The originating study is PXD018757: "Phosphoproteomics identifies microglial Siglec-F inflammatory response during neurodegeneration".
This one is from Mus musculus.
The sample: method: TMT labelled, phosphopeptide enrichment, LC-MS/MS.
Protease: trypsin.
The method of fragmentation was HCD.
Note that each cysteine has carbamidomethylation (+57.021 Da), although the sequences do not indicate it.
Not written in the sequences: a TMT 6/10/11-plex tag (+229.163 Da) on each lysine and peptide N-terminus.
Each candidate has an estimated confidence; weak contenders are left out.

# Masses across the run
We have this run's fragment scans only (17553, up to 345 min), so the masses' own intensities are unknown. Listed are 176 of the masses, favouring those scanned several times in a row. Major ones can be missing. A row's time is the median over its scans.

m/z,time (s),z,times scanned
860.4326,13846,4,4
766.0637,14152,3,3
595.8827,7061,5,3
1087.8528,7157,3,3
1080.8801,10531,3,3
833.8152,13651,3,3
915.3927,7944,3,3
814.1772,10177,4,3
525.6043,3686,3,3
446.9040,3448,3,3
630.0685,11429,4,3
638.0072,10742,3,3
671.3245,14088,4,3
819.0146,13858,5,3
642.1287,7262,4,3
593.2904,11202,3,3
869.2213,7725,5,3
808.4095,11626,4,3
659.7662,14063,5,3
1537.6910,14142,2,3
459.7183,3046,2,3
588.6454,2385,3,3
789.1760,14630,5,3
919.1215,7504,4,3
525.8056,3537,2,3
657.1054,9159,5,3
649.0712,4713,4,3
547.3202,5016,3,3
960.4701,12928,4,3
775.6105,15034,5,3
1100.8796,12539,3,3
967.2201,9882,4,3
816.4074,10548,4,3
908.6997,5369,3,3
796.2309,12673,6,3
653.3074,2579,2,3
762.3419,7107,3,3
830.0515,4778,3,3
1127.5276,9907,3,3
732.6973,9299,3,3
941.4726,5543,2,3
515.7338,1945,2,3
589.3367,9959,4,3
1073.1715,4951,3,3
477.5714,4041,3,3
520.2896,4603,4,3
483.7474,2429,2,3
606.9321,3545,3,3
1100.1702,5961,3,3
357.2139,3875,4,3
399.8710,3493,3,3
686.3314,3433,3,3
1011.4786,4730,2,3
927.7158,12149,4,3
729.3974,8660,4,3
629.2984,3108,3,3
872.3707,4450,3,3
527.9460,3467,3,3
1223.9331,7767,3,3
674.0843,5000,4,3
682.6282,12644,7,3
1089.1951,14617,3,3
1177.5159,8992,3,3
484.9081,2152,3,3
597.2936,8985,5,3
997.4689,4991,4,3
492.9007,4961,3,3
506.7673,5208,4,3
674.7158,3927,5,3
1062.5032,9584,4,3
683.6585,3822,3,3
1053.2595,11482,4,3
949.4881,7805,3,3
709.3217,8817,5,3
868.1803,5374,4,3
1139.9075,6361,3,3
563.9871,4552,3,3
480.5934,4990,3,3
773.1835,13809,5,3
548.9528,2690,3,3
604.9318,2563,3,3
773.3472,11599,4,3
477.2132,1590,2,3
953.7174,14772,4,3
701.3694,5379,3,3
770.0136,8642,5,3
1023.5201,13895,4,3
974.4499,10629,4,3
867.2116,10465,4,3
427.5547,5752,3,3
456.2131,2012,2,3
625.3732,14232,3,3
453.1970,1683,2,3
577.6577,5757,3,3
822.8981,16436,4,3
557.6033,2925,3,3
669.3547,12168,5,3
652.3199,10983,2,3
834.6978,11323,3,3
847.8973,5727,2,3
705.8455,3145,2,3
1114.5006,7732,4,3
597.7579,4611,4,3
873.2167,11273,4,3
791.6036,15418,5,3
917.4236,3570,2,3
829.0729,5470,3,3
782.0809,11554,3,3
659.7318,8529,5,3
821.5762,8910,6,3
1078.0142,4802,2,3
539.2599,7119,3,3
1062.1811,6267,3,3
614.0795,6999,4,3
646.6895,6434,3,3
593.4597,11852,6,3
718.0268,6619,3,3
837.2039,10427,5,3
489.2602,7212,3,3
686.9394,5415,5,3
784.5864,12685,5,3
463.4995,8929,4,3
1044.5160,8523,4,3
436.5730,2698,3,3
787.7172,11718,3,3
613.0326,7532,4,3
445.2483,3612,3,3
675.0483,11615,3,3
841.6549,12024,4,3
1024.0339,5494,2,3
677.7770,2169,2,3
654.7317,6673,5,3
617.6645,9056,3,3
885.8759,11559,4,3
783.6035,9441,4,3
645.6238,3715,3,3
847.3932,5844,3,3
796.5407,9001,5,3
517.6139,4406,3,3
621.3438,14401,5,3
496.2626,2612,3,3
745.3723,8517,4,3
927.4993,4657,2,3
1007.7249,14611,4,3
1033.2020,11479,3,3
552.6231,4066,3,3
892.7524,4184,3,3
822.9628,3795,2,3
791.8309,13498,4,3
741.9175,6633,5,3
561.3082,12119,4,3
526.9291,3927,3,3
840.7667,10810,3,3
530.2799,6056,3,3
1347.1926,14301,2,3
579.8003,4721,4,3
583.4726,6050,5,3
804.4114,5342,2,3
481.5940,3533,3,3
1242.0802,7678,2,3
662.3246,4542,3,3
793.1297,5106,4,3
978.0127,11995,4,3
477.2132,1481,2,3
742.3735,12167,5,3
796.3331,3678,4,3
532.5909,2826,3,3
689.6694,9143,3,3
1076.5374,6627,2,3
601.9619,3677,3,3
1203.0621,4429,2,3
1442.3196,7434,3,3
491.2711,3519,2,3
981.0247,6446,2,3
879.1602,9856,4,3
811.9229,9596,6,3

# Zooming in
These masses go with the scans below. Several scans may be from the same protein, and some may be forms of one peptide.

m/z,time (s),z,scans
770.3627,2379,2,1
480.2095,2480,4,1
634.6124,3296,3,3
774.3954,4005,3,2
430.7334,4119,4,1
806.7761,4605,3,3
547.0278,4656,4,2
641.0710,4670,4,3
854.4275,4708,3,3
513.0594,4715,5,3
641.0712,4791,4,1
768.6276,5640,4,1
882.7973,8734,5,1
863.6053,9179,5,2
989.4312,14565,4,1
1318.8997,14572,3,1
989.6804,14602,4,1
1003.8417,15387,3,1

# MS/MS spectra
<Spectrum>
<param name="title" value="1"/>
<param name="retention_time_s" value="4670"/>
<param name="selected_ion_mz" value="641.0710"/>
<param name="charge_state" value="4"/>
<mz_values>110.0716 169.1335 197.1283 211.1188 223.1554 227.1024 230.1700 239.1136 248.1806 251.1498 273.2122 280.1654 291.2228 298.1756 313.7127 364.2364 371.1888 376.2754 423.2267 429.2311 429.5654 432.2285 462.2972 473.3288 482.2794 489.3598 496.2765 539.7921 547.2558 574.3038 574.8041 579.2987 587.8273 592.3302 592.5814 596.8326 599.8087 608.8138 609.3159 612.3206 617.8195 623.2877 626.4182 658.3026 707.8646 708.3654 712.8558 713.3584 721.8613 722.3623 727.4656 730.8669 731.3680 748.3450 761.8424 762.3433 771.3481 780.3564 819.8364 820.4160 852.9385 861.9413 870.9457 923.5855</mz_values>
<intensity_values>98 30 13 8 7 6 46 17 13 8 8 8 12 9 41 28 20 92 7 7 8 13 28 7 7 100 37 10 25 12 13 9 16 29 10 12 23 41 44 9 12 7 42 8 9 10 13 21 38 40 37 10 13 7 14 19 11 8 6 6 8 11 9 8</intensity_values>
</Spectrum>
Assignments: 376.2754 -> y(1) +K | 489.3598 -> y(2) +L | 626.4182 -> y(3) +H | 313.7127 -> y(3) 2+ | 727.4656 -> y(4) +T | 364.2364 -> y(4) 2+ | 923.5855 -> y(6) +PV | 462.2972 -> y(6) 2+ | 432.2285 -> b(2) +SD | 547.2558 -> b(3) +D | 496.2765 -> b(5) 2+ +SK | 539.7921 -> b(6) 2+ +S | 623.2877 -> b(7) 2+ +S[Phospho] | 819.8364 -> b(10) 2+ +S[Phospho]PE | 574.3038 -> b(7)-H3PO4 2+ | 169.1335 -> int. PV-CO | 197.1283 -> int. PV | 211.1188 -> int. TH-CO | 223.1554 -> int. HL-CO | 227.1024 -> int. PE | 239.1136 -> int. TH | 251.1498 -> int. HL | 280.1654 -> int. PVT-H2O | 298.1756 -> int. PVT | 423.2267 -> int. PEPV | 110.0716 -> H immonium | 230.1700 -> intact tag | 574.8041 -> b(7)-H3PO4 2+ iso1
Proposed sequence: SDDSKSS[Phospho]S[Phospho]PEPVTHLK
Certainty: strong, 85%
Runners-up: SDDSKS[Phospho]SS[Phospho]PEPVTHLK, very weak, 10%
The site of the modification is ambiguous.

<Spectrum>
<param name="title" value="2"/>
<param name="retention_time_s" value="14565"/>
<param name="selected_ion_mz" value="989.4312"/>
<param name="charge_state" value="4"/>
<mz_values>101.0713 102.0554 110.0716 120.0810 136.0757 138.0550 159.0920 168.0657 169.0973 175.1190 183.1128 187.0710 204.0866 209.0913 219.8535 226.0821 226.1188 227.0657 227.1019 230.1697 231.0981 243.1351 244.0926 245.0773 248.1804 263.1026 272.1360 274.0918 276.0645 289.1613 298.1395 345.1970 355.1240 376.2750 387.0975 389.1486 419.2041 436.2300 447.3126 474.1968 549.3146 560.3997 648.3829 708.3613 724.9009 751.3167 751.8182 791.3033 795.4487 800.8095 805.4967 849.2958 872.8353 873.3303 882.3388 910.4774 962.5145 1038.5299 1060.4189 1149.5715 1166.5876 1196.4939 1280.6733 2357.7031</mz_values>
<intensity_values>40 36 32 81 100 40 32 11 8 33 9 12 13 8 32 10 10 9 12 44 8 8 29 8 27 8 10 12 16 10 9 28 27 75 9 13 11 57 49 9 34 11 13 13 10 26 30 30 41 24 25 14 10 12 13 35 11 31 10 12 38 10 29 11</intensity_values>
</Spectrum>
Assignments: 175.1190 -> y(1) +R | 289.1613 -> y(2) +N | 436.2300 -> y(3) +F | 549.3146 -> y(4) +I | 648.3829 -> y(5) +V | 795.4487 -> y(6) +F | 910.4774 -> y(7) +D | 1038.5299 -> y(8) +Q | 1166.5876 -> y(9) +Q | 345.1970 -> b(1) +D | 849.2958 -> b(12) 2+ | 272.1360 -> y(2)-NH3 | 419.2041 -> y(3)-NH3 | 1149.5715 -> y(9)-NH3 | 389.1486 -> int. DCL | 101.0713 -> Q immonium | 102.0554 -> E immonium | 120.0810 -> F immonium | 136.0757 -> Y immonium | 230.1697 -> intact tag
Proposed sequence: DSSRDSS[Phospho]QS[Phospho]ENDYLQDCLDAIQQDFVIFNR
Certainty: very weak, 10%
Runners-up: DSSRDS[Phospho]S[Phospho]QSENDYLQDCLDAIQQDFVIFNR, very weak, 10%; DSSRDS[Phospho]SQS[Phospho]ENDYLQDCLDAIQQDFVIFNR, very weak, 10%; DSS[Phospho]RDSS[Phospho]QSENDYLQDCLDAIQQDFVIFNR, very weak, 10%
The site of the modification is ambiguous.

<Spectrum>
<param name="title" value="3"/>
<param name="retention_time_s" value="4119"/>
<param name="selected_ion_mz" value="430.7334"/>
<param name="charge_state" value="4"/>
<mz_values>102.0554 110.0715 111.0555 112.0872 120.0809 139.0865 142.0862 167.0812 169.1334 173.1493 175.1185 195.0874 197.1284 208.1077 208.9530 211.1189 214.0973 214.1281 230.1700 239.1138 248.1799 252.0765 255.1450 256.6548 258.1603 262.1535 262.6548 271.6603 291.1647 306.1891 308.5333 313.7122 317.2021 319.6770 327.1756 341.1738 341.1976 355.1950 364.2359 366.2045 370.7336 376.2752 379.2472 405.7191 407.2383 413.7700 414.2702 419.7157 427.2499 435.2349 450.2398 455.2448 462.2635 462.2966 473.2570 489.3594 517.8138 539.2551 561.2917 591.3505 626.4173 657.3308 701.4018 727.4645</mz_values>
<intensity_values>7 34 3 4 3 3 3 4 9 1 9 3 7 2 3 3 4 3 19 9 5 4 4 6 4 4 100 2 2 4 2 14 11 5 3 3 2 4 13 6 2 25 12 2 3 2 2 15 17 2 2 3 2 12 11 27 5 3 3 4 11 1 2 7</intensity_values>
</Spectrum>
Against scan 1, the neutral mass is about 841.35 Da lighter. Recurring here: that scan's y(1), y(2), y(3), y(3) 2+, y(4), y(4) 2+ and y(6) 2+.
Assignments: 376.2752 -> y(1) +K | 489.3594 -> y(2) +L | 626.4173 -> y(3) +H | 313.7122 -> y(3) 2+ | 727.4645 -> y(4) +T | 364.2359 -> y(4) 2+ | 413.7700 -> y(5) 2+ +V | 462.2966 -> y(6) 2+ +P | 308.5333 -> y(6) 3+ | 317.2021 -> b(1) +S | 517.8138 -> y(7)-H2O 2+ | 473.2570 -> b(3)-H3PO4 | 435.2349 -> int. PVTH | 102.0554 -> E immonium | 110.0715 -> H immonium | 230.1700 -> intact tag | 414.2702 -> y(5) 2+ iso1
Proposed sequence: SSS[Phospho]PEPVTHLK
Certainty: moderate, 80%
Runners-up: SS[Phospho]SPEPVTHLK, very weak, 20%
The site of the modification is ambiguous.

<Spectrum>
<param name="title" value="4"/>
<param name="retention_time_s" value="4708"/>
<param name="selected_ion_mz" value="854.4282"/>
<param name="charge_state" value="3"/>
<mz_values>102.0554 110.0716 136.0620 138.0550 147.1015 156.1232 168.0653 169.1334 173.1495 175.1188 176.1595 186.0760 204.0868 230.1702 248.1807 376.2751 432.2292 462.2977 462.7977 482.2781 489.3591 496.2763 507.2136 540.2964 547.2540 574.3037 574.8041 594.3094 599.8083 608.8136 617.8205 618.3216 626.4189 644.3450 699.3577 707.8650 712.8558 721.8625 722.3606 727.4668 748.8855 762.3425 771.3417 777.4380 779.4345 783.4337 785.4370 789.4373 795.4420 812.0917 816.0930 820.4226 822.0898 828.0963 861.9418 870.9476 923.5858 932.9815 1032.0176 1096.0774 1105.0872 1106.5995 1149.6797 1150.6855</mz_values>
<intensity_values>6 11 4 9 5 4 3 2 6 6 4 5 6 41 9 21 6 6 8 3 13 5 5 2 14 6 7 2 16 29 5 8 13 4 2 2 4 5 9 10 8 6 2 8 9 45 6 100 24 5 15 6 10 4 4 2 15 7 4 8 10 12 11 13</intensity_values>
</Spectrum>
The same neutral mass as scan 1, in a different charge state. Shared peaks include scan 1's b(3), b(5) 2+, y(1), y(2), y(3), y(4), y(6) and y(6) 2+.
Assignments: 376.2751 -> y(1) +K | 489.3591 -> y(2) +L | 626.4189 -> y(3) +H | 727.4668 -> y(4) +T | 923.5858 -> y(6) +PV | 462.2977 -> y(6) 2+ | 1149.6797 -> y(8) +PE | 432.2292 -> b(2) +SD | 547.2540 -> b(3) +D | 496.2763 -> b(5) 2+ +SK | 574.3037 -> b(7)-H3PO4 2+ | 102.0554 -> E immonium | 110.0716 -> H immonium | 230.1702 -> intact tag | 574.8041 -> b(7)-H3PO4 2+ iso1 | 1150.6855 -> y(8) iso1
Proposed sequence: SDDSKSS[Phospho]S[Phospho]PEPVTHLK
Certainty: weak, 55%
Runners-up: SDDSKS[Phospho]SS[Phospho]PEPVTHLK, very weak, 35%
The site of the modification is ambiguous.

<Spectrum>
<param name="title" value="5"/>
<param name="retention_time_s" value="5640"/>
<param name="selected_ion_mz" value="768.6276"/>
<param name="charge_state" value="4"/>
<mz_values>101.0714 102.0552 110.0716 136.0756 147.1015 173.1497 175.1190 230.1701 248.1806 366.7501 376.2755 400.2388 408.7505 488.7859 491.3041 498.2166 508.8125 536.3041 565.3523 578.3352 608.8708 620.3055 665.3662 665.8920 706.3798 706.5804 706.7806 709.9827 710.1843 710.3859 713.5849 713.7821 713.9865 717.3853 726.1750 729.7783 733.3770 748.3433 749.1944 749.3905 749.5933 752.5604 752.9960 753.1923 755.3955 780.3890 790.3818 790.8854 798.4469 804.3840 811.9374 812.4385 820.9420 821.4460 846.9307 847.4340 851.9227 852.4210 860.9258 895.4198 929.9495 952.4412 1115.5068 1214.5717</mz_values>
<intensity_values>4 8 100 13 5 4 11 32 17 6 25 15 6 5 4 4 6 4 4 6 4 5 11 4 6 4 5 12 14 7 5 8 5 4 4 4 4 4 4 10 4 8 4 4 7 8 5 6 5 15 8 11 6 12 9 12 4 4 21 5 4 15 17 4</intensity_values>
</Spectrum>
Assignments: 376.2755 -> y(1) +K | 491.3041 -> y(2) +D | 578.3352 -> y(3) +S | 665.3662 -> y(4) +S | 780.3890 -> y(5) +D | 895.4198 -> y(6) +D | 952.4412 -> y(7) +G | 1115.5068 -> y(8) +Y | 1214.5717 -> y(9) +V | 498.2166 -> b(2) +TS[Phospho] | 804.3840 -> b(14) 2+ | 860.9258 -> b(15) 2+ +I | 400.2388 -> b(2)-H3PO4 | 755.3955 -> b(14)-H3PO4 2+ | 811.9374 -> b(15)-H3PO4 2+ | 851.9227 -> b(15)-H2O 2+ | 852.4210 -> b(15)-NH3 2+ | 102.0552 -> E immonium | 110.0716 -> H immonium | 136.0756 -> Y immonium | 230.1701 -> intact tag | 812.4385 -> b(15)-H3PO4 2+ iso1
Proposed sequence: TS[Phospho]PTSGEGTRPGGIIHVYGDDSSDK
Certainty: moderate, 75%
Runners-up: T[Phospho]SPTSGEGTRPGGIIHVYGDDSSDK, very weak, 20%
The site of the modification is ambiguous.

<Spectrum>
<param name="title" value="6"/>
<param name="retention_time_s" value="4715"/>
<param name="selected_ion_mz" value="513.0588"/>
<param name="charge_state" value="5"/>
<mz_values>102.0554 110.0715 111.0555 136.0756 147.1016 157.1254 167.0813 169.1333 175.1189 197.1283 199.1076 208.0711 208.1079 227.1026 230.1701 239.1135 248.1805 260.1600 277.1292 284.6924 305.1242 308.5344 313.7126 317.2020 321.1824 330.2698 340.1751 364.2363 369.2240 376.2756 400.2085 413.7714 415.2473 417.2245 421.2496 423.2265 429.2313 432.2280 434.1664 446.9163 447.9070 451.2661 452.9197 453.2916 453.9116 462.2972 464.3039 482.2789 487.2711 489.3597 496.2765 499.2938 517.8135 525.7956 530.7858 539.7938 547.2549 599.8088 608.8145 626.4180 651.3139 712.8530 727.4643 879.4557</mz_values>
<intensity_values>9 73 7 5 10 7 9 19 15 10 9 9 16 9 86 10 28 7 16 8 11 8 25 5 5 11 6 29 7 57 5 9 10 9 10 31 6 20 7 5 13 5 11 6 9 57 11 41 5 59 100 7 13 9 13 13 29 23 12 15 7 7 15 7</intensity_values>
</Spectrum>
Assignments: 376.2756 -> y(1) +K | 489.3597 -> y(2) +L | 626.4180 -> y(3) +H | 313.7126 -> y(3) 2+ | 727.4643 -> y(4) +T | 364.2363 -> y(4) 2+ | 413.7714 -> y(5) 2+ +V | 462.2972 -> y(6) 2+ +P | 308.5344 -> y(6) 3+ | 317.2020 -> b(1) +S | 432.2280 -> b(2) +D | 547.2549 -> b(3) +D | 496.2765 -> b(5) 2+ +SK | 453.2916 -> y(6)-H2O 2+ | 517.8135 -> y(7)-H2O 2+ | 487.2711 -> b(5)-H2O 2+ | 530.7858 -> b(6)-H3PO4 2+ | 169.1333 -> int. PV-CO | 197.1283 -> int. PV | 199.1076 -> int. PE-CO | 227.1026 -> int. PE | 239.1135 -> int. TH | 423.2265 -> int. PEPV | 451.2661 -> int. VTHL | 102.0554 -> E immonium | 110.0715 -> H immonium | 230.1701 -> intact tag
Proposed sequence: SDDSKS[Phospho]SS[Phospho]PEPVTHLK
Certainty: very weak, 30%
Runners-up: SDDSKSS[Phospho]S[Phospho]PEPVTHLK, very weak, 30%; SDDS[Phospho]KSSS[Phospho]PEPVTHLK, very weak, 25%; SDDSKS[Phospho]S[Phospho]SPEPVTHLK, very weak, 5%
The site of the modification is ambiguous.

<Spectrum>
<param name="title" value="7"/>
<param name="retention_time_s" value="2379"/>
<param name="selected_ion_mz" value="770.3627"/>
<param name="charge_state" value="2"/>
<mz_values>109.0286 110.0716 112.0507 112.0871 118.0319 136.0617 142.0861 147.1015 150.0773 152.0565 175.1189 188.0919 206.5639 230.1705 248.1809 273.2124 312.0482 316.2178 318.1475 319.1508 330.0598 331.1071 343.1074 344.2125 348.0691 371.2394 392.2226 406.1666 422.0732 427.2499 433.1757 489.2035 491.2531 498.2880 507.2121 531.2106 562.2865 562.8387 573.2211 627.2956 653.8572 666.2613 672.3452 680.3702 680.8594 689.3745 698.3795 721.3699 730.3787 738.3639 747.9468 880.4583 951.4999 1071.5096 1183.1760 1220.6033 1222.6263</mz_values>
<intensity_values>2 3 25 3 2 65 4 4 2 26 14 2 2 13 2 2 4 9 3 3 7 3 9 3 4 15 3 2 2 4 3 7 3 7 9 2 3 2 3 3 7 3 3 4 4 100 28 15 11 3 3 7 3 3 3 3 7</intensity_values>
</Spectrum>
Assignments: 175.1189 -> y(1) +R | 371.2394 -> y(3) +PV | 344.2125 -> b(1) +N | 491.2531 -> b(2) +M[Oxidation] | 562.2865 -> b(3) +A | 880.4583 -> y(8)-H3PO4 | 951.4999 -> y(9)-H3PO4 | 427.2499 -> b(2)-CH4SO | 498.2880 -> b(3)-CH4SO | 1071.5096 -> b(8)-H3PO4 | 316.2178 -> a(1) | 721.3699 -> p-H3PO4 2+ | 738.3639 -> p-CH4SO 2+ | 112.0871 -> R-NH3 immonium | 230.1705 -> intact tag
Proposed sequence: NM[Oxidation]APSQQS[Phospho]PVR
Certainty: strong, 85%
Runners-up: NM[Oxidation]APS[Phospho]QQSPVR, very weak, 15%
The site of the modification is ambiguous.

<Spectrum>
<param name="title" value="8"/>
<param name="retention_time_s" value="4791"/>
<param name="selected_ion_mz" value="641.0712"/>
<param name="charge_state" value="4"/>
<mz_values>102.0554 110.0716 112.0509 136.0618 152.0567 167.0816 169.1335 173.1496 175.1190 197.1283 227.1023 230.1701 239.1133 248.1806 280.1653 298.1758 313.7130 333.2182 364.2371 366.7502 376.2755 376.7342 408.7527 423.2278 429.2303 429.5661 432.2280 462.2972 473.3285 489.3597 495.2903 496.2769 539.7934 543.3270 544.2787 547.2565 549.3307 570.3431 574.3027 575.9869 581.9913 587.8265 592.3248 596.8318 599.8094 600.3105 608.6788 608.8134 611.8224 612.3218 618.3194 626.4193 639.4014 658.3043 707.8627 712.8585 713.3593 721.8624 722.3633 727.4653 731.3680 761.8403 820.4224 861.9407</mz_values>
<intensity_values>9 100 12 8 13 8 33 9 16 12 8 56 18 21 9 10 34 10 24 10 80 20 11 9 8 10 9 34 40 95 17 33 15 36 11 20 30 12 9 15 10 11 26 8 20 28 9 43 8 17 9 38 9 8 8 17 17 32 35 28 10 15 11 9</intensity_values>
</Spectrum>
Same precursor as scan 1, but 2 min later. Shared peaks include scan 1's b(6) 2+, y(1), y(2), y(3), y(3) 2+, y(4), y(4) 2+ and y(6) 2+.
Assignments: 376.2755 -> y(1) +K | 489.3597 -> y(2) +L | 626.4193 -> y(3) +H | 313.7130 -> y(3) 2+ | 727.4653 -> y(4) +T | 364.2371 -> y(4) 2+ | 462.2972 -> y(6) 2+ +PV | 432.2280 -> b(2) +SD | 547.2565 -> b(3) +D | 496.2769 -> b(5) 2+ +SK | 539.7934 -> b(6) 2+ +S | 574.3027 -> b(7)-H3PO4 2+ | 280.1653 -> int. PVT-H2O | 298.1758 -> int. PVT | 102.0554 -> E immonium | 110.0716 -> H immonium | 230.1701 -> intact tag
Proposed sequence: SDDSKSS[Phospho]S[Phospho]PEPVTHLK
Certainty: strong, 85%
Runners-up: SDDSKS[Phospho]SS[Phospho]PEPVTHLK, very weak, 10%
The site of the modification is ambiguous.

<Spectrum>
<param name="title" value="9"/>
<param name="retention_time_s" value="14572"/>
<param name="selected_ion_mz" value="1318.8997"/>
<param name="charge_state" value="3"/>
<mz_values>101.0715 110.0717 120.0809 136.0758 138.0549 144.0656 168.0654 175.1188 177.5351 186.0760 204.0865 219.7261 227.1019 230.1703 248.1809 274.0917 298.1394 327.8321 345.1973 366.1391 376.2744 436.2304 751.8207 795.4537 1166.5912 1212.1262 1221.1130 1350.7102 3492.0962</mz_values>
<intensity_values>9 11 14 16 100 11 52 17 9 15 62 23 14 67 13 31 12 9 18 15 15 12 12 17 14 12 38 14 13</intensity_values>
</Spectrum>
Assignments: none
Proposed sequence: no confident match

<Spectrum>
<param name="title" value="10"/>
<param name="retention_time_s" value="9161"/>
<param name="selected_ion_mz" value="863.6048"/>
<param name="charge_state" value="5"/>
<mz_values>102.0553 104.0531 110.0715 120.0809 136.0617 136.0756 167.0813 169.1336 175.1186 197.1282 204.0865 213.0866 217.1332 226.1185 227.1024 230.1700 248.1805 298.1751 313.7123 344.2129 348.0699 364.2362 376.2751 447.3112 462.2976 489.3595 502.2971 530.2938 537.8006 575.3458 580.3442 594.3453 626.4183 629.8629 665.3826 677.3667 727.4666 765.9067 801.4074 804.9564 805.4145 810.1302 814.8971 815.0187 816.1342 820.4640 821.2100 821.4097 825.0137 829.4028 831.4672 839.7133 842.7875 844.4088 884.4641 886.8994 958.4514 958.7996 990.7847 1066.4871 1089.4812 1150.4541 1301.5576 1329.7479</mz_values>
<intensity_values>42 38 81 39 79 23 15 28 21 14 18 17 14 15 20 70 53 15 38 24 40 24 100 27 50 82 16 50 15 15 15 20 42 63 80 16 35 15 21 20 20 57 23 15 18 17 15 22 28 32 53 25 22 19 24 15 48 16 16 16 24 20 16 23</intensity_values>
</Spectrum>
Assignments: 376.2751 -> y(1) +K | 489.3595 -> y(2) +L | 626.4183 -> y(3) +H | 313.7123 -> y(3) 2+ | 727.4666 -> y(4) +T | 364.2362 -> y(4) 2+ | 462.2976 -> y(6) 2+ +PV | 575.3458 -> y(8) 2+ +PE | 344.2129 -> b(1) +N | 530.2938 -> b(2) +W | 829.4028 -> b(5) +PSD | 958.4514 -> b(6) +E | 1089.4812 -> b(7) +M | 1301.5576 -> b(9) +PD | 502.2971 -> a(2) | 801.4074 -> a(5) | 298.1751 -> int. PVT | 102.0553 -> E immonium | 104.0531 -> M immonium | 110.0715 -> H immonium | 120.0809 -> F immonium | 230.1700 -> intact tag
Proposed sequence: NWPSDEMPDFPKS[Phospho]DDS[Phospho]KSSS[Phospho]PEPVTHLK
Certainty: very weak, 15%
Runners-up: NWPSDEMPDFPKSDDS[Phospho]KSS[Phospho]S[Phospho]PEPVTHLK, very weak, 10%; NWPSDEMPDFPKS[Phospho]DDSKSS[Phospho]S[Phospho]PEPVTHLK, very weak, 10%; NWPSDEMPDFPKSDDS[Phospho]KS[Phospho]SS[Phospho]PEPVTHLK, very weak, 10%
The site of the modification is ambiguous.

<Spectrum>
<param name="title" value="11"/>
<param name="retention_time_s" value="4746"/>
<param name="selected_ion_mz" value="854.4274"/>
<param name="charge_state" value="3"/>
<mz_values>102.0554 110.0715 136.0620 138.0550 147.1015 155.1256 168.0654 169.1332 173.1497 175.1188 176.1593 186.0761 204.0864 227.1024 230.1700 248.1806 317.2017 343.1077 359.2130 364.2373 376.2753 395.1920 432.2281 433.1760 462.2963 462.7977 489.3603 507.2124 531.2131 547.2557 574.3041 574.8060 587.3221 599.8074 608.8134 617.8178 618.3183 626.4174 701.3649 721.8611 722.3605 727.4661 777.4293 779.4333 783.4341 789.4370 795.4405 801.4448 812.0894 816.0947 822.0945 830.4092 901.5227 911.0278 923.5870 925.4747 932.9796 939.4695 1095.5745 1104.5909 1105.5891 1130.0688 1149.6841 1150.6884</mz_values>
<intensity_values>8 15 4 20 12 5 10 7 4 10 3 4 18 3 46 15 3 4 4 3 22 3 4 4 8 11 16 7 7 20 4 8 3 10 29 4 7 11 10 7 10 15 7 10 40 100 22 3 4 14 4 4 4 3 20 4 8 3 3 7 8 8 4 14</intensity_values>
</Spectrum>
Assignments: 376.2753 -> y(1) +K | 489.3603 -> y(2) +L | 626.4174 -> y(3) +H | 727.4661 -> y(4) +T | 364.2373 -> y(4) 2+ | 923.5870 -> y(6) +PV | 462.2963 -> y(6) 2+ | 1149.6841 -> y(8) +PE | 317.2017 -> b(1) +S | 432.2281 -> b(2) +D | 547.2557 -> b(3) +D | 574.3041 -> b(7)-H3PO4 2+ | 102.0554 -> E immonium | 110.0715 -> H immonium | 230.1700 -> intact tag
Proposed sequence: SDDSKSS[Phospho]S[Phospho]PEPVTHLK
Certainty: very weak, 35%
Runners-up: SDDSKS[Phospho]SS[Phospho]PEPVTHLK, very weak, 25%; SDDS[Phospho]KSSS[Phospho]PEPVTHLK, very weak, 25%
The site of the modification is ambiguous.

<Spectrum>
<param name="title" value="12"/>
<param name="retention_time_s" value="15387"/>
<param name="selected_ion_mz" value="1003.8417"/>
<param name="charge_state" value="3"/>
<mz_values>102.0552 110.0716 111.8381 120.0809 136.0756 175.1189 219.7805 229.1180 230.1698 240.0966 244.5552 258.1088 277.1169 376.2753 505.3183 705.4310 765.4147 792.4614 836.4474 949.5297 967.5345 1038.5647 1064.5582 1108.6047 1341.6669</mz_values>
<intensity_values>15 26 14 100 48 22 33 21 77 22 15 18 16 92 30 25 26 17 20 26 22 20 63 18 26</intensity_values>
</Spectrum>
Assignments: none
Proposed sequence: no reliable match
Several fragments fit a peptide of similar m/z: LCYVALDFEQEMATAASSSSLEK/3 at m/z 1003.51, with 376.2753 -> y(1) | 505.3183 -> y(2) | 705.4310 -> y(4) | 765.4147 -> b(4) | 792.4614 -> y(5) | 1064.5582 -> b(7) | 1108.6047 -> y(9)

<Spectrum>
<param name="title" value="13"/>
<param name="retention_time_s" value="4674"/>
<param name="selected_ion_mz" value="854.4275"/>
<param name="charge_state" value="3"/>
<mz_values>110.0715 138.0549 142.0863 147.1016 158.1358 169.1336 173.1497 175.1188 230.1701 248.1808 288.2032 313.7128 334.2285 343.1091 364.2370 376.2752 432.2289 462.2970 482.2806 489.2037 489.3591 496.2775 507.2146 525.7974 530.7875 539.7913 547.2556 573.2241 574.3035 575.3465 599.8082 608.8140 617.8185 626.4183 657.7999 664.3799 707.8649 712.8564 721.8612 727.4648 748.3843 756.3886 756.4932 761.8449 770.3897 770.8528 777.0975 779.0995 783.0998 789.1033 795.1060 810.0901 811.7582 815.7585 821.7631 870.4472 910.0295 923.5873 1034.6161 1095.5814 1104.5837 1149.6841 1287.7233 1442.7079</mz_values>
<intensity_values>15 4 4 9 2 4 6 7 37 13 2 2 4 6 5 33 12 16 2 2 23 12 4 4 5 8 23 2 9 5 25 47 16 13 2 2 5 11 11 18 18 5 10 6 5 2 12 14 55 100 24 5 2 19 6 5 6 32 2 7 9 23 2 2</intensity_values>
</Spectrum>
Same neutral mass as scan 8, in a different charge state, but 2 min earlier. A modification may sit on another residue here, which would move the fragments between the two sites. Recurring here: scan 8's b(5) 2+, y(1), y(2), y(3), y(3) 2+, y(4), y(4) 2+ and y(6) 2+.
Assignments: 376.2752 -> y(1) +K | 489.3591 -> y(2) +L | 626.4183 -> y(3) +H | 313.7128 -> y(3) 2+ | 727.4648 -> y(4) +T | 364.2370 -> y(4) 2+ | 923.5873 -> y(6) +PV | 462.2970 -> y(6) 2+ | 1149.6841 -> y(8) +PE | 575.3465 -> y(8) 2+ | 432.2289 -> b(2) +SD | 547.2556 -> b(3) +D | 496.2775 -> b(5) 2+ +SK | 1034.6161 -> y(7)-H2O | 530.7875 -> b(6)-H3PO4 2+ | 574.3035 -> b(7)-H3PO4 2+ | 657.7999 -> b(8)-H3PO4 2+ | 770.8528 -> b(10)-H3PO4 2+ | 821.7631 -> p-H3PO4 3+ | 110.0715 -> H immonium | 230.1701 -> intact tag
Proposed sequence: SDDSKS[Phospho]SS[Phospho]PEPVTHLK
Certainty: weak, 50%
Runners-up: SDDSKSS[Phospho]S[Phospho]PEPVTHLK, weak, 40%
The site of the modification is ambiguous.

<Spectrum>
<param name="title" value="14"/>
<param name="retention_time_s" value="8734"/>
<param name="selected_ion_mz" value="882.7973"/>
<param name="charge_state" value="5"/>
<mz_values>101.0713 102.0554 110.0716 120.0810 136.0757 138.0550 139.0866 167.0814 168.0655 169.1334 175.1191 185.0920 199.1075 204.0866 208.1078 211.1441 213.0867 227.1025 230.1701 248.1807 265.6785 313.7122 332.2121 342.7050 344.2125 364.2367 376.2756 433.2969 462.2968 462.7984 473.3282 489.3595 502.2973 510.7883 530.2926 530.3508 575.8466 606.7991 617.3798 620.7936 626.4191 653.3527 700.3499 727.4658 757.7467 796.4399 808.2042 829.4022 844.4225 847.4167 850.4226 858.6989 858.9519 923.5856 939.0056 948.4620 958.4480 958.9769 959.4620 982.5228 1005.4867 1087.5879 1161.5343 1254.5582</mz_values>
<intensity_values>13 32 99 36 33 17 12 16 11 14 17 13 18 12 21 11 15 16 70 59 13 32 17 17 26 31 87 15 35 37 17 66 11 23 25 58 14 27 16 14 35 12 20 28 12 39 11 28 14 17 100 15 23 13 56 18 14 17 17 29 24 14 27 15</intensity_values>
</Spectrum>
Assignments: 376.2756 -> y(1) +K | 489.3595 -> y(2) +L | 626.4191 -> y(3) +H | 313.7122 -> y(3) 2+ | 727.4658 -> y(4) +T | 364.2367 -> y(4) 2+ | 923.5856 -> y(6) +PV | 462.2968 -> y(6) 2+ | 344.2125 -> b(1) +N | 530.2926 -> b(2) +W | 829.4022 -> b(5) +PSD | 958.4480 -> b(6) +E | 502.2973 -> a(2) | 102.0554 -> E immonium | 110.0716 -> H immonium | 120.0810 -> F immonium | 230.1701 -> intact tag | 462.7984 -> y(6) 2+ iso1
Proposed sequence: NWPSDEM[Oxidation]PDFPKS[Phospho]DDS[Phospho]KSS[Phospho]S[Phospho]PEPVTHLK
Certainty: very weak, 20%
Runners-up: NWPSDEM[Oxidation]PDFPKSDDS[Phospho]KS[Phospho]S[Phospho]S[Phospho]PEPVTHLK, very weak, 20%; NWPSDEM[Oxidation]PDFPKS[Phospho]DDSKS[Phospho]S[Phospho]S[Phospho]PEPVTHLK, very weak, 20%; NWPSDEM[Oxidation]PDFPKS[Phospho]DDS[Phospho]KS[Phospho]SS[Phospho]PEPVTHLK, very weak, 15%
The site of the modification is ambiguous.

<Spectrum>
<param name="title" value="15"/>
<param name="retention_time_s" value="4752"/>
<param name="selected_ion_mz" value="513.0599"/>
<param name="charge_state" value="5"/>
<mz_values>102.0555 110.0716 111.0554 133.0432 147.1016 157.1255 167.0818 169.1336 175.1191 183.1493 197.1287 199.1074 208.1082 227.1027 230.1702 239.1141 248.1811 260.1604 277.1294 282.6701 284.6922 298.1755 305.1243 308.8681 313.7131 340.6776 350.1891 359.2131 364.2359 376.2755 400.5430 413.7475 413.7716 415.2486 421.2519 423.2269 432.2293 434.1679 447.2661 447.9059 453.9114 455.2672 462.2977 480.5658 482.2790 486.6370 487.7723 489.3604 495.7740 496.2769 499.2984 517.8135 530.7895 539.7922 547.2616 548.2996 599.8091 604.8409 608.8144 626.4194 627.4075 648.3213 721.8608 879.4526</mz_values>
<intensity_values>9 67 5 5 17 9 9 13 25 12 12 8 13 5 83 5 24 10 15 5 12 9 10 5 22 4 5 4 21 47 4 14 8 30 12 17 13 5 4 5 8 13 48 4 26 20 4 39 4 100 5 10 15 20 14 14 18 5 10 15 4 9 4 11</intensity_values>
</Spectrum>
Assignments: 376.2755 -> y(1) +K | 489.3604 -> y(2) +L | 626.4194 -> y(3) +H | 313.7131 -> y(3) 2+ | 364.2359 -> y(4) 2+ +T | 413.7716 -> y(5) 2+ +V | 462.2977 -> y(6) 2+ +P | 432.2293 -> b(2) +SD | 547.2616 -> b(3) +D | 496.2769 -> b(5) 2+ +SK | 539.7922 -> b(6) 2+ +S | 517.8135 -> y(7)-H2O 2+ | 530.7895 -> b(6)-H2O 2+ | 169.1336 -> int. PV-CO | 197.1287 -> int. PV | 199.1074 -> int. PE-CO | 227.1027 -> int. PE | 239.1141 -> int. TH | 298.1755 -> int. PVT | 423.2269 -> int. PEPV | 102.0555 -> E immonium | 110.0716 -> H immonium | 230.1702 -> intact tag
Proposed sequence: SDDSKSS[Phospho]S[Phospho]PEPVTHLK
Certainty: weak, 45%
Runners-up: SDDSKS[Phospho]SS[Phospho]PEPVTHLK, weak, 40%; SDDSKS[Phospho]S[Phospho]SPEPVTHLK, very weak, 10%
The site of the modification is ambiguous.

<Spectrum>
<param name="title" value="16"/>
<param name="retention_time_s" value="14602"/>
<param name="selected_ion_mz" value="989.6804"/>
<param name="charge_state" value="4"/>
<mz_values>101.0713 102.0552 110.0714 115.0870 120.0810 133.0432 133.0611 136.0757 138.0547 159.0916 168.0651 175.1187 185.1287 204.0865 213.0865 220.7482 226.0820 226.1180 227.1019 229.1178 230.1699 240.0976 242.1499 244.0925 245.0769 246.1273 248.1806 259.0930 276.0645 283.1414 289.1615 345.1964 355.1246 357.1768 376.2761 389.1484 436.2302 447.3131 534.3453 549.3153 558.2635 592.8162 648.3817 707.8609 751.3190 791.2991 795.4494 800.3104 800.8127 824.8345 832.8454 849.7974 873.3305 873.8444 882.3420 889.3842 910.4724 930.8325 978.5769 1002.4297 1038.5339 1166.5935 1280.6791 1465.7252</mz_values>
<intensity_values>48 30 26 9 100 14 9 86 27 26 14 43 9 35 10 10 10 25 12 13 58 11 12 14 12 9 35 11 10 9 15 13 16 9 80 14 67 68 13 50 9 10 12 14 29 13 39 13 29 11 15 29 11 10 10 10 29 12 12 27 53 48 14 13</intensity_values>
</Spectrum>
Assignments: 175.1187 -> y(1) +R | 289.1615 -> y(2) +N | 436.2302 -> y(3) +F | 549.3153 -> y(4) +I | 648.3817 -> y(5) +V | 795.4494 -> y(6) +F | 910.4724 -> y(7) +D | 1038.5339 -> y(8) +Q | 1166.5935 -> y(9) +Q | 345.1964 -> b(1) +D | 930.8325 -> b(13) 2+ | 800.3104 -> b(12)-H3PO4 2+ | 357.1768 -> int. LQD | 389.1484 -> int. DCL | 101.0713 -> Q immonium | 102.0552 -> E immonium | 120.0810 -> F immonium | 133.0432 -> C(cam) immonium | 136.0757 -> Y immonium | 230.1699 -> intact tag | 800.8127 -> b(12)-H3PO4 2+ iso1
Proposed sequence: DSSRDS[Phospho]S[Phospho]QSENDYLQDCLDAIQQDFVIFNR picked at isotope +1
Certainty: very weak, 10%
Runners-up: DSSRDSS[Phospho]QS[Phospho]ENDYLQDCLDAIQQDFVIFNR picked at isotope +1, very weak, 10%; DSSRDS[Phospho]SQS[Phospho]ENDYLQDCLDAIQQDFVIFNR picked at isotope +1, very weak, 10%; DSS[Phospho]RDSS[Phospho]QSENDYLQDCLDAIQQDFVIFNR picked at isotope +1, very weak, 10%
The site of the modification is ambiguous.

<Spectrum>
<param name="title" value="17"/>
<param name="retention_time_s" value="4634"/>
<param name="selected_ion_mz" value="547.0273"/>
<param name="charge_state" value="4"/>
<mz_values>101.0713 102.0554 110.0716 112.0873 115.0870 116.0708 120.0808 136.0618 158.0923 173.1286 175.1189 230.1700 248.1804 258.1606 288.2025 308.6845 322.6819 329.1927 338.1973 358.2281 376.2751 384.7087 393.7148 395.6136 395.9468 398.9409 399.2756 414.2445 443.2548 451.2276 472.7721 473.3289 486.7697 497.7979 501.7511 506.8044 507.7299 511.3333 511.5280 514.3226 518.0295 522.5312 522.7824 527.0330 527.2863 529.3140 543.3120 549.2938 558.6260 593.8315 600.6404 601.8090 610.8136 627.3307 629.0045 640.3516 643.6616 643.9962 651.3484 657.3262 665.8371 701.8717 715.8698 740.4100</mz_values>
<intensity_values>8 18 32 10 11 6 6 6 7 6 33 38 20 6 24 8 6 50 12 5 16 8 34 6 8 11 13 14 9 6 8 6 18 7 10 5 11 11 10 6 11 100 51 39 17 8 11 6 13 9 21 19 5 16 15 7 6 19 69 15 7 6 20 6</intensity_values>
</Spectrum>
Assignments: 175.1189 -> y(1) +R | 288.2025 -> y(2) +I | 258.1606 -> b(2) 2+ +ER | 322.6819 -> b(3) 2+ +E | 443.2548 -> b(5) 2+ +IQ | 486.7697 -> b(6) 2+ +S | 543.3120 -> b(7) 2+ +I | 593.8315 -> b(8) 2+ +T | 651.3484 -> b(9) 2+ +D | 715.8698 -> b(10) 2+ +E | 558.6260 -> b(12) 3+ +SR | 158.0923 -> y(1)-NH3 | 414.2445 -> y(4)-H3PO4 | 329.1927 -> y(6)-H3PO4 2+ | 393.7148 -> y(7)-H3PO4 2+ | 451.2276 -> y(8)-H3PO4 2+ | 501.7511 -> y(9)-H3PO4 2+ | 601.8090 -> y(11)-H3PO4 2+ | 665.8371 -> y(12)-H3PO4 2+ | 627.3307 -> b(3)-NH3 | 740.4100 -> b(4)-NH3 | 522.5312 -> p-H3PO4 4+ | 101.0713 -> Q immonium | 102.0554 -> E immonium | 112.0873 -> R-NH3 immonium | 230.1700 -> intact tag | 522.7824 -> p-H3PO4 4+ iso1
Proposed sequence: EREIQSITDESRGS[Phospho]IR
Certainty: strong, 95%
Runners-up: EREIQSITDES[Phospho]RGSIR, very weak, 5%
The site of the modification is ambiguous.

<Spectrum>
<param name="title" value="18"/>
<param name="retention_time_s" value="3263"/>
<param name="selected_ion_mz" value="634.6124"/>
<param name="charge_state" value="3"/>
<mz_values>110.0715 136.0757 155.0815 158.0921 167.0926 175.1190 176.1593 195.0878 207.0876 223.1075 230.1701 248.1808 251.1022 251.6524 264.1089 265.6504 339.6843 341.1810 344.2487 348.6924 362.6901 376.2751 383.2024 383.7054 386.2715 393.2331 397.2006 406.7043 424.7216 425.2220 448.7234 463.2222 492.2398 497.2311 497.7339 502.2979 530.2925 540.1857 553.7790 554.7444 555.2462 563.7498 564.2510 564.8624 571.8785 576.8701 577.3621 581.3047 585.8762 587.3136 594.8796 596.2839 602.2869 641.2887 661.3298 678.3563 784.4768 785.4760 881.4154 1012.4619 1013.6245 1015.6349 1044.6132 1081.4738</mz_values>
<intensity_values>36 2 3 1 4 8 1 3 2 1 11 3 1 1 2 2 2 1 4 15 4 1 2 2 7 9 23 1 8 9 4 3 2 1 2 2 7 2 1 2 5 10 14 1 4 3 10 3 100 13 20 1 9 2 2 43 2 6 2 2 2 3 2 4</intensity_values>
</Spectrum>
Assignments: 175.1190 -> y(1) +R | 581.3047 -> y(5) | 678.3563 -> y(6) +P | 339.6843 -> y(6) 2+ | 393.2331 -> b(1) +Y | 530.2925 -> b(2) +H | 265.6504 -> b(2) 2+ | 587.3136 -> b(3) +G | 362.6901 -> b(4) 2+ +H | 158.0921 -> y(1)-NH3 | 661.3298 -> y(6)-NH3 | 497.2311 -> y(9)-H3PO4 2+ | 563.7498 -> b(8)-H3PO4 2+ | 502.2979 -> a(2) | 341.1810 -> int. PGVS | 110.0715 -> H immonium | 136.0757 -> Y immonium | 230.1701 -> intact tag | 497.7339 -> y(9)-H3PO4 2+ iso1
Proposed sequence: YHGHSMS[Phospho]DPGVSYR
Certainty: moderate, 65%
Runners-up: YHGHS[Phospho]MSDPGVSYR, very weak, 35%
The site of the modification is ambiguous.

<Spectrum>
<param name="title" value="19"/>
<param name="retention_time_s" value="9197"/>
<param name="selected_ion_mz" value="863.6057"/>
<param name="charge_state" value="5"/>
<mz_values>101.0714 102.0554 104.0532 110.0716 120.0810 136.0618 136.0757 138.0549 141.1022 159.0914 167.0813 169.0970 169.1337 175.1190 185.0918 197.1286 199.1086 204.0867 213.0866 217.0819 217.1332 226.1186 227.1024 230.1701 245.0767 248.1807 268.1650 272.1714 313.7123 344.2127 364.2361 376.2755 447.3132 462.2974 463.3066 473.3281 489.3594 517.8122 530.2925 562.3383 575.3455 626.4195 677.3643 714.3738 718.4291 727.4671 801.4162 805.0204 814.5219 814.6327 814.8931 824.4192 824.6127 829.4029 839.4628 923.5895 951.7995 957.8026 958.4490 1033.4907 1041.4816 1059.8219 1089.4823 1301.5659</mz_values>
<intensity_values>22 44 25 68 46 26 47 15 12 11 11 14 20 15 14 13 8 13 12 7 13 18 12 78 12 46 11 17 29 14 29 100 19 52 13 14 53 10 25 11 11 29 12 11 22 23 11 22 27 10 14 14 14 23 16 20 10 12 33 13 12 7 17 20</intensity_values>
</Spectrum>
Assignments: 376.2755 -> y(1) +K | 489.3594 -> y(2) +L | 626.4195 -> y(3) +H | 313.7123 -> y(3) 2+ | 727.4671 -> y(4) +T | 364.2361 -> y(4) 2+ | 923.5895 -> y(6) +PV | 462.2974 -> y(6) 2+ | 575.3455 -> y(8) 2+ +PE | 344.2127 -> b(1) +N | 530.2925 -> b(2) +W | 714.3738 -> b(4) +PS | 829.4029 -> b(5) +D | 958.4490 -> b(6) +E | 1089.4823 -> b(7) +M | 1301.5659 -> b(9) +PD | 517.8122 -> y(7)-H2O 2+ | 167.0813 -> int. PS-H2O | 169.1337 -> int. PV-CO | 185.0918 -> int. PS | 197.1286 -> int. PV | 199.1086 -> int. PE-CO | 213.0866 -> int. PD | 217.0819 -> int. DE-CO | 227.1024 -> int. PE | 245.0767 -> int. DE | 102.0554 -> E immonium | 104.0532 -> M immonium | 110.0716 -> H immonium | 120.0810 -> F immonium | 159.0914 -> W immonium | 230.1701 -> intact tag
Proposed sequence: NWPSDEMPDFPKS[Phospho]DDS[Phospho]KSSS[Phospho]PEPVTHLK
Certainty: very weak, 10%
Runners-up: NWPSDEMPDFPKSDDS[Phospho]KSS[Phospho]S[Phospho]PEPVTHLK, very weak, 10%; NWPSDEMPDFPKS[Phospho]DDSKSS[Phospho]S[Phospho]PEPVTHLK, very weak, 10%; NWPSDEMPDFPKSDDSKS[Phospho]S[Phospho]S[Phospho]PEPVTHLK, very weak, 10%
The site of the modification is ambiguous.

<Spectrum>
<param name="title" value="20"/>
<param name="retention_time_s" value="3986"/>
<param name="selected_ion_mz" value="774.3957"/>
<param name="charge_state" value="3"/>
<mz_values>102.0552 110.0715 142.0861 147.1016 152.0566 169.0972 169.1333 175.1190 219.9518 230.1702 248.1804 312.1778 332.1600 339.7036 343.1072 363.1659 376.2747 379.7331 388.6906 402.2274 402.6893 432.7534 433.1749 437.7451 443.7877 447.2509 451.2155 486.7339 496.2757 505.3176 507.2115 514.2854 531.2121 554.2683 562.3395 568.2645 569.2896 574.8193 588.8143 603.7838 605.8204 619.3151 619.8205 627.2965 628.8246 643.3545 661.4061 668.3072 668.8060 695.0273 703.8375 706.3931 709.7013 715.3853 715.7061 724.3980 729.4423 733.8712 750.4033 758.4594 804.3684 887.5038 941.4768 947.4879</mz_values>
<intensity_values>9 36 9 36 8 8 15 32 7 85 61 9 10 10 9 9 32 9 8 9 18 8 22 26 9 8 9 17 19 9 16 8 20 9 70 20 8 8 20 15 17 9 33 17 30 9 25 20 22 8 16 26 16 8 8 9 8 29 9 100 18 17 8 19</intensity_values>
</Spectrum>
Assignments: 376.2747 -> y(1) +K | 505.3176 -> y(2) +E | 562.3395 -> y(3) +G | 661.4061 -> y(4) +V | 758.4594 -> y(5) +P | 379.7331 -> y(5) 2+ | 887.5038 -> y(6) +E | 804.3684 -> b(5) | 402.6893 -> b(5) 2+ | 451.2155 -> b(6) 2+ +P | 486.7339 -> b(7) 2+ +A | 568.2645 -> b(8) 2+ +Y | 603.7838 -> b(9) 2+ +A | 668.3072 -> b(10) 2+ +E | 750.4033 -> y(12)-H2O 2+ | 706.3931 -> b(5)-H3PO4 | 402.2274 -> b(6)-H3PO4 2+ | 437.7451 -> b(7)-H3PO4 2+ | 619.3151 -> b(10)-H3PO4 2+ | 169.0972 -> int. PA | 332.1600 -> int. PAY | 102.0552 -> E immonium | 110.0715 -> H immonium | 230.1702 -> intact tag | 668.8060 -> b(10) 2+ iso1
Proposed sequence: RGS[Phospho]GHPAYAEVEPVGEK
Certainty: very strong, 99%

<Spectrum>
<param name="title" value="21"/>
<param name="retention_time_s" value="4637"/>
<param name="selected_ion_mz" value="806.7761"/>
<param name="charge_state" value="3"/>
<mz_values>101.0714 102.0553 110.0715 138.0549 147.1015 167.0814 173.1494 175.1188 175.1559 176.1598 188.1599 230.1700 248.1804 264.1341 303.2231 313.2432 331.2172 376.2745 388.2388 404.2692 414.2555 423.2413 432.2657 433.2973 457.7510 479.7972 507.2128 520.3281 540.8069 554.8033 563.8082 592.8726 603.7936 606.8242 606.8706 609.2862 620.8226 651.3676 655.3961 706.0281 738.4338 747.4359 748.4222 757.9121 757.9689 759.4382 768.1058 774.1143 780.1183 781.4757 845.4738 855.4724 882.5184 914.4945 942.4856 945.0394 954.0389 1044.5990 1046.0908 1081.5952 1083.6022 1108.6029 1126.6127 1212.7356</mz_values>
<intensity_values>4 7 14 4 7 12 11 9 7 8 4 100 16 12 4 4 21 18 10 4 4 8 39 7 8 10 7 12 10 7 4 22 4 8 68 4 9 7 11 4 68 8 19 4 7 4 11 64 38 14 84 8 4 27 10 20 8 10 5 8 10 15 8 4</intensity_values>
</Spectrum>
Assignments: 376.2745 -> y(1) +K | 433.2973 -> y(2) +G | 520.3281 -> y(3) +S | 651.3676 -> y(4) +M | 748.4222 -> y(5) +P | 845.4738 -> y(6) +P | 423.2413 -> y(6) 2+ | 603.7936 -> y(9) 2+ +PPS[Phospho] | 331.2172 -> b(1) +T | 432.2657 -> b(2) +T | 855.4724 -> b(6) | 1212.7356 -> b(7) +K | 606.8706 -> b(7) 2+ | 655.3961 -> b(8) 2+ +P | 914.4945 -> y(7)-H3PO4 | 457.7510 -> y(7)-H3PO4 2+ | 1108.6029 -> y(9)-H3PO4 | 554.8033 -> y(9)-H3PO4 2+ | 945.0394 -> y(14)-H3PO4 2+ | 414.2555 -> b(2)-H2O | 738.4338 -> b(10)-H3PO4 2+ | 303.2231 -> a(1) | 404.2692 -> a(2) | 774.1143 -> p-H3PO4 3+ | 781.4757 -> int. PPTQK | 101.0714 -> Q immonium | 230.1700 -> intact tag
Proposed sequence: TTPPTQKPPS[Phospho]PPMSGK
Certainty: very strong, 99%

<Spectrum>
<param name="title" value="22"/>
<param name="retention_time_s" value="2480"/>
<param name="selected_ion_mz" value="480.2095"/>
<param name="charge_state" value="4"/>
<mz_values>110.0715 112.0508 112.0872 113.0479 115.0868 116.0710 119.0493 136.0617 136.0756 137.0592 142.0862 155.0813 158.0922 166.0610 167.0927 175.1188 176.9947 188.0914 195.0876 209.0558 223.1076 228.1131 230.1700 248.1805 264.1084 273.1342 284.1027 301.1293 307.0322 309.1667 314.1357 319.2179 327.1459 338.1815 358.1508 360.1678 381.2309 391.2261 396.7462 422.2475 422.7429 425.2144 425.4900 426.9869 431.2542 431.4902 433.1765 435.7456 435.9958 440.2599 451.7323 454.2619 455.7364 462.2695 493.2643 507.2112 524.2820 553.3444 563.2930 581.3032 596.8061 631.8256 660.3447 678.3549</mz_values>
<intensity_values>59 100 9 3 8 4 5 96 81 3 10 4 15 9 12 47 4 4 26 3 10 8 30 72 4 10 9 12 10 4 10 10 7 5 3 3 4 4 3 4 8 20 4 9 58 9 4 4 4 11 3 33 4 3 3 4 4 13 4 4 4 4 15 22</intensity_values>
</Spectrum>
Assignments: 175.1188 -> y(1) +R | 338.1815 -> y(2) +Y | 425.2144 -> y(3) +S | 524.2820 -> y(4) +V | 581.3032 -> y(5) +G | 678.3549 -> y(6) +P | 158.0922 -> y(1)-NH3 | 563.2930 -> y(5)-H2O | 660.3447 -> y(6)-H2O | 110.0715 -> H immonium | 112.0872 -> R-NH3 immonium | 136.0756 -> Y immonium | 230.1700 -> intact tag
Proposed sequence: Y[Phospho]HGHSM[Oxidation]SDPGVSYR
Certainty: very weak, 35%
Runners-up: YHGHSM[Oxidation]S[Phospho]DPGVSYR, very weak, 30%; YHGHS[Phospho]M[Oxidation]SDPGVSYR, very weak, 20%
The site of the modification is ambiguous.

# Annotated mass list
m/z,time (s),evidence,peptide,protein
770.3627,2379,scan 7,NM[Oxidation]APSQQS[Phospho]PVR (site uncertain),Abi2
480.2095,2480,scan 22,Y[Phospho]HGHSM[Oxidation]SDPGVSYR (site uncertain),Pdha1
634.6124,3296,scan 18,YHGHSMS[Phospho]DPGVSYR (site uncertain),Pdha1
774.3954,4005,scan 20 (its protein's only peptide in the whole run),RGS[Phospho]GHPAYAEVEPVGEK,Plxdc2 (rests on one peptide)
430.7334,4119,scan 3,SSS[Phospho]PEPVTHLK (site uncertain),Arhgap1
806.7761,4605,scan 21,TTPPTQKPPS[Phospho]PPMSGK,Abi2
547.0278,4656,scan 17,EREIQSITDESRGS[Phospho]IR (site uncertain),Slc12a5
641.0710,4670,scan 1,SDDSKSS[Phospho]S[Phospho]PEPVTHLK (site uncertain),Arhgap1
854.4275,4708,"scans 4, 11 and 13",SDDSKSS[Phospho]S[Phospho]PEPVTHLK (site uncertain),Arhgap1
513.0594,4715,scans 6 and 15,SDDSKSS[Phospho]S[Phospho]PEPVTHLK (site uncertain),Arhgap1
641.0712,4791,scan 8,SDDSKSS[Phospho]S[Phospho]PEPVTHLK (site uncertain),Arhgap1
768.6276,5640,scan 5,TS[Phospho]PTSGEGTRPGGIIHVYGDDSSDK (site uncertain),Mapk8ip3
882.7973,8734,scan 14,NWPSDEM[Oxidation]PDFPKS[Phospho]DDS[Phospho]KSS[Phospho]S[Phospho]PEPVTHLK (only a guess),"Arhgap1, if the peptide is right"
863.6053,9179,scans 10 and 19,NWPSDEMPDFPKS[Phospho]DDS[Phospho]KSSS[Phospho]PEPVTHLK (only a guess),"Arhgap1, if the peptide is right"
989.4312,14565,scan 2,DSSRDSS[Phospho]QS[Phospho]ENDYLQDCLDAIQQDFVIFNR (only a guess),"Stk32c, if the peptide is right"
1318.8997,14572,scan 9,unknown,-
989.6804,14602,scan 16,DSSRDS[Phospho]S[Phospho]QSENDYLQDCLDAIQQDFVIFNR picked at isotope +1 (only a guess),"Stk32c, if the peptide is right"
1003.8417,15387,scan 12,unknown,-

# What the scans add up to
- Scans 1, 3, 4, 6, 8, 11, 13 and 15: 2 peptides of Rho GTPase-activating protein 1 (Arhgap1, Q5FWK3). These scans cover residues 44-59 of its 439 residues. Scans 10, 14 and 19 may belong here too.
- Scans 7 and 21: 2 peptides of Abl interactor 2 (Abi2, P62484). These scans cover residues 168-183 and 214-224 of its 446 residues.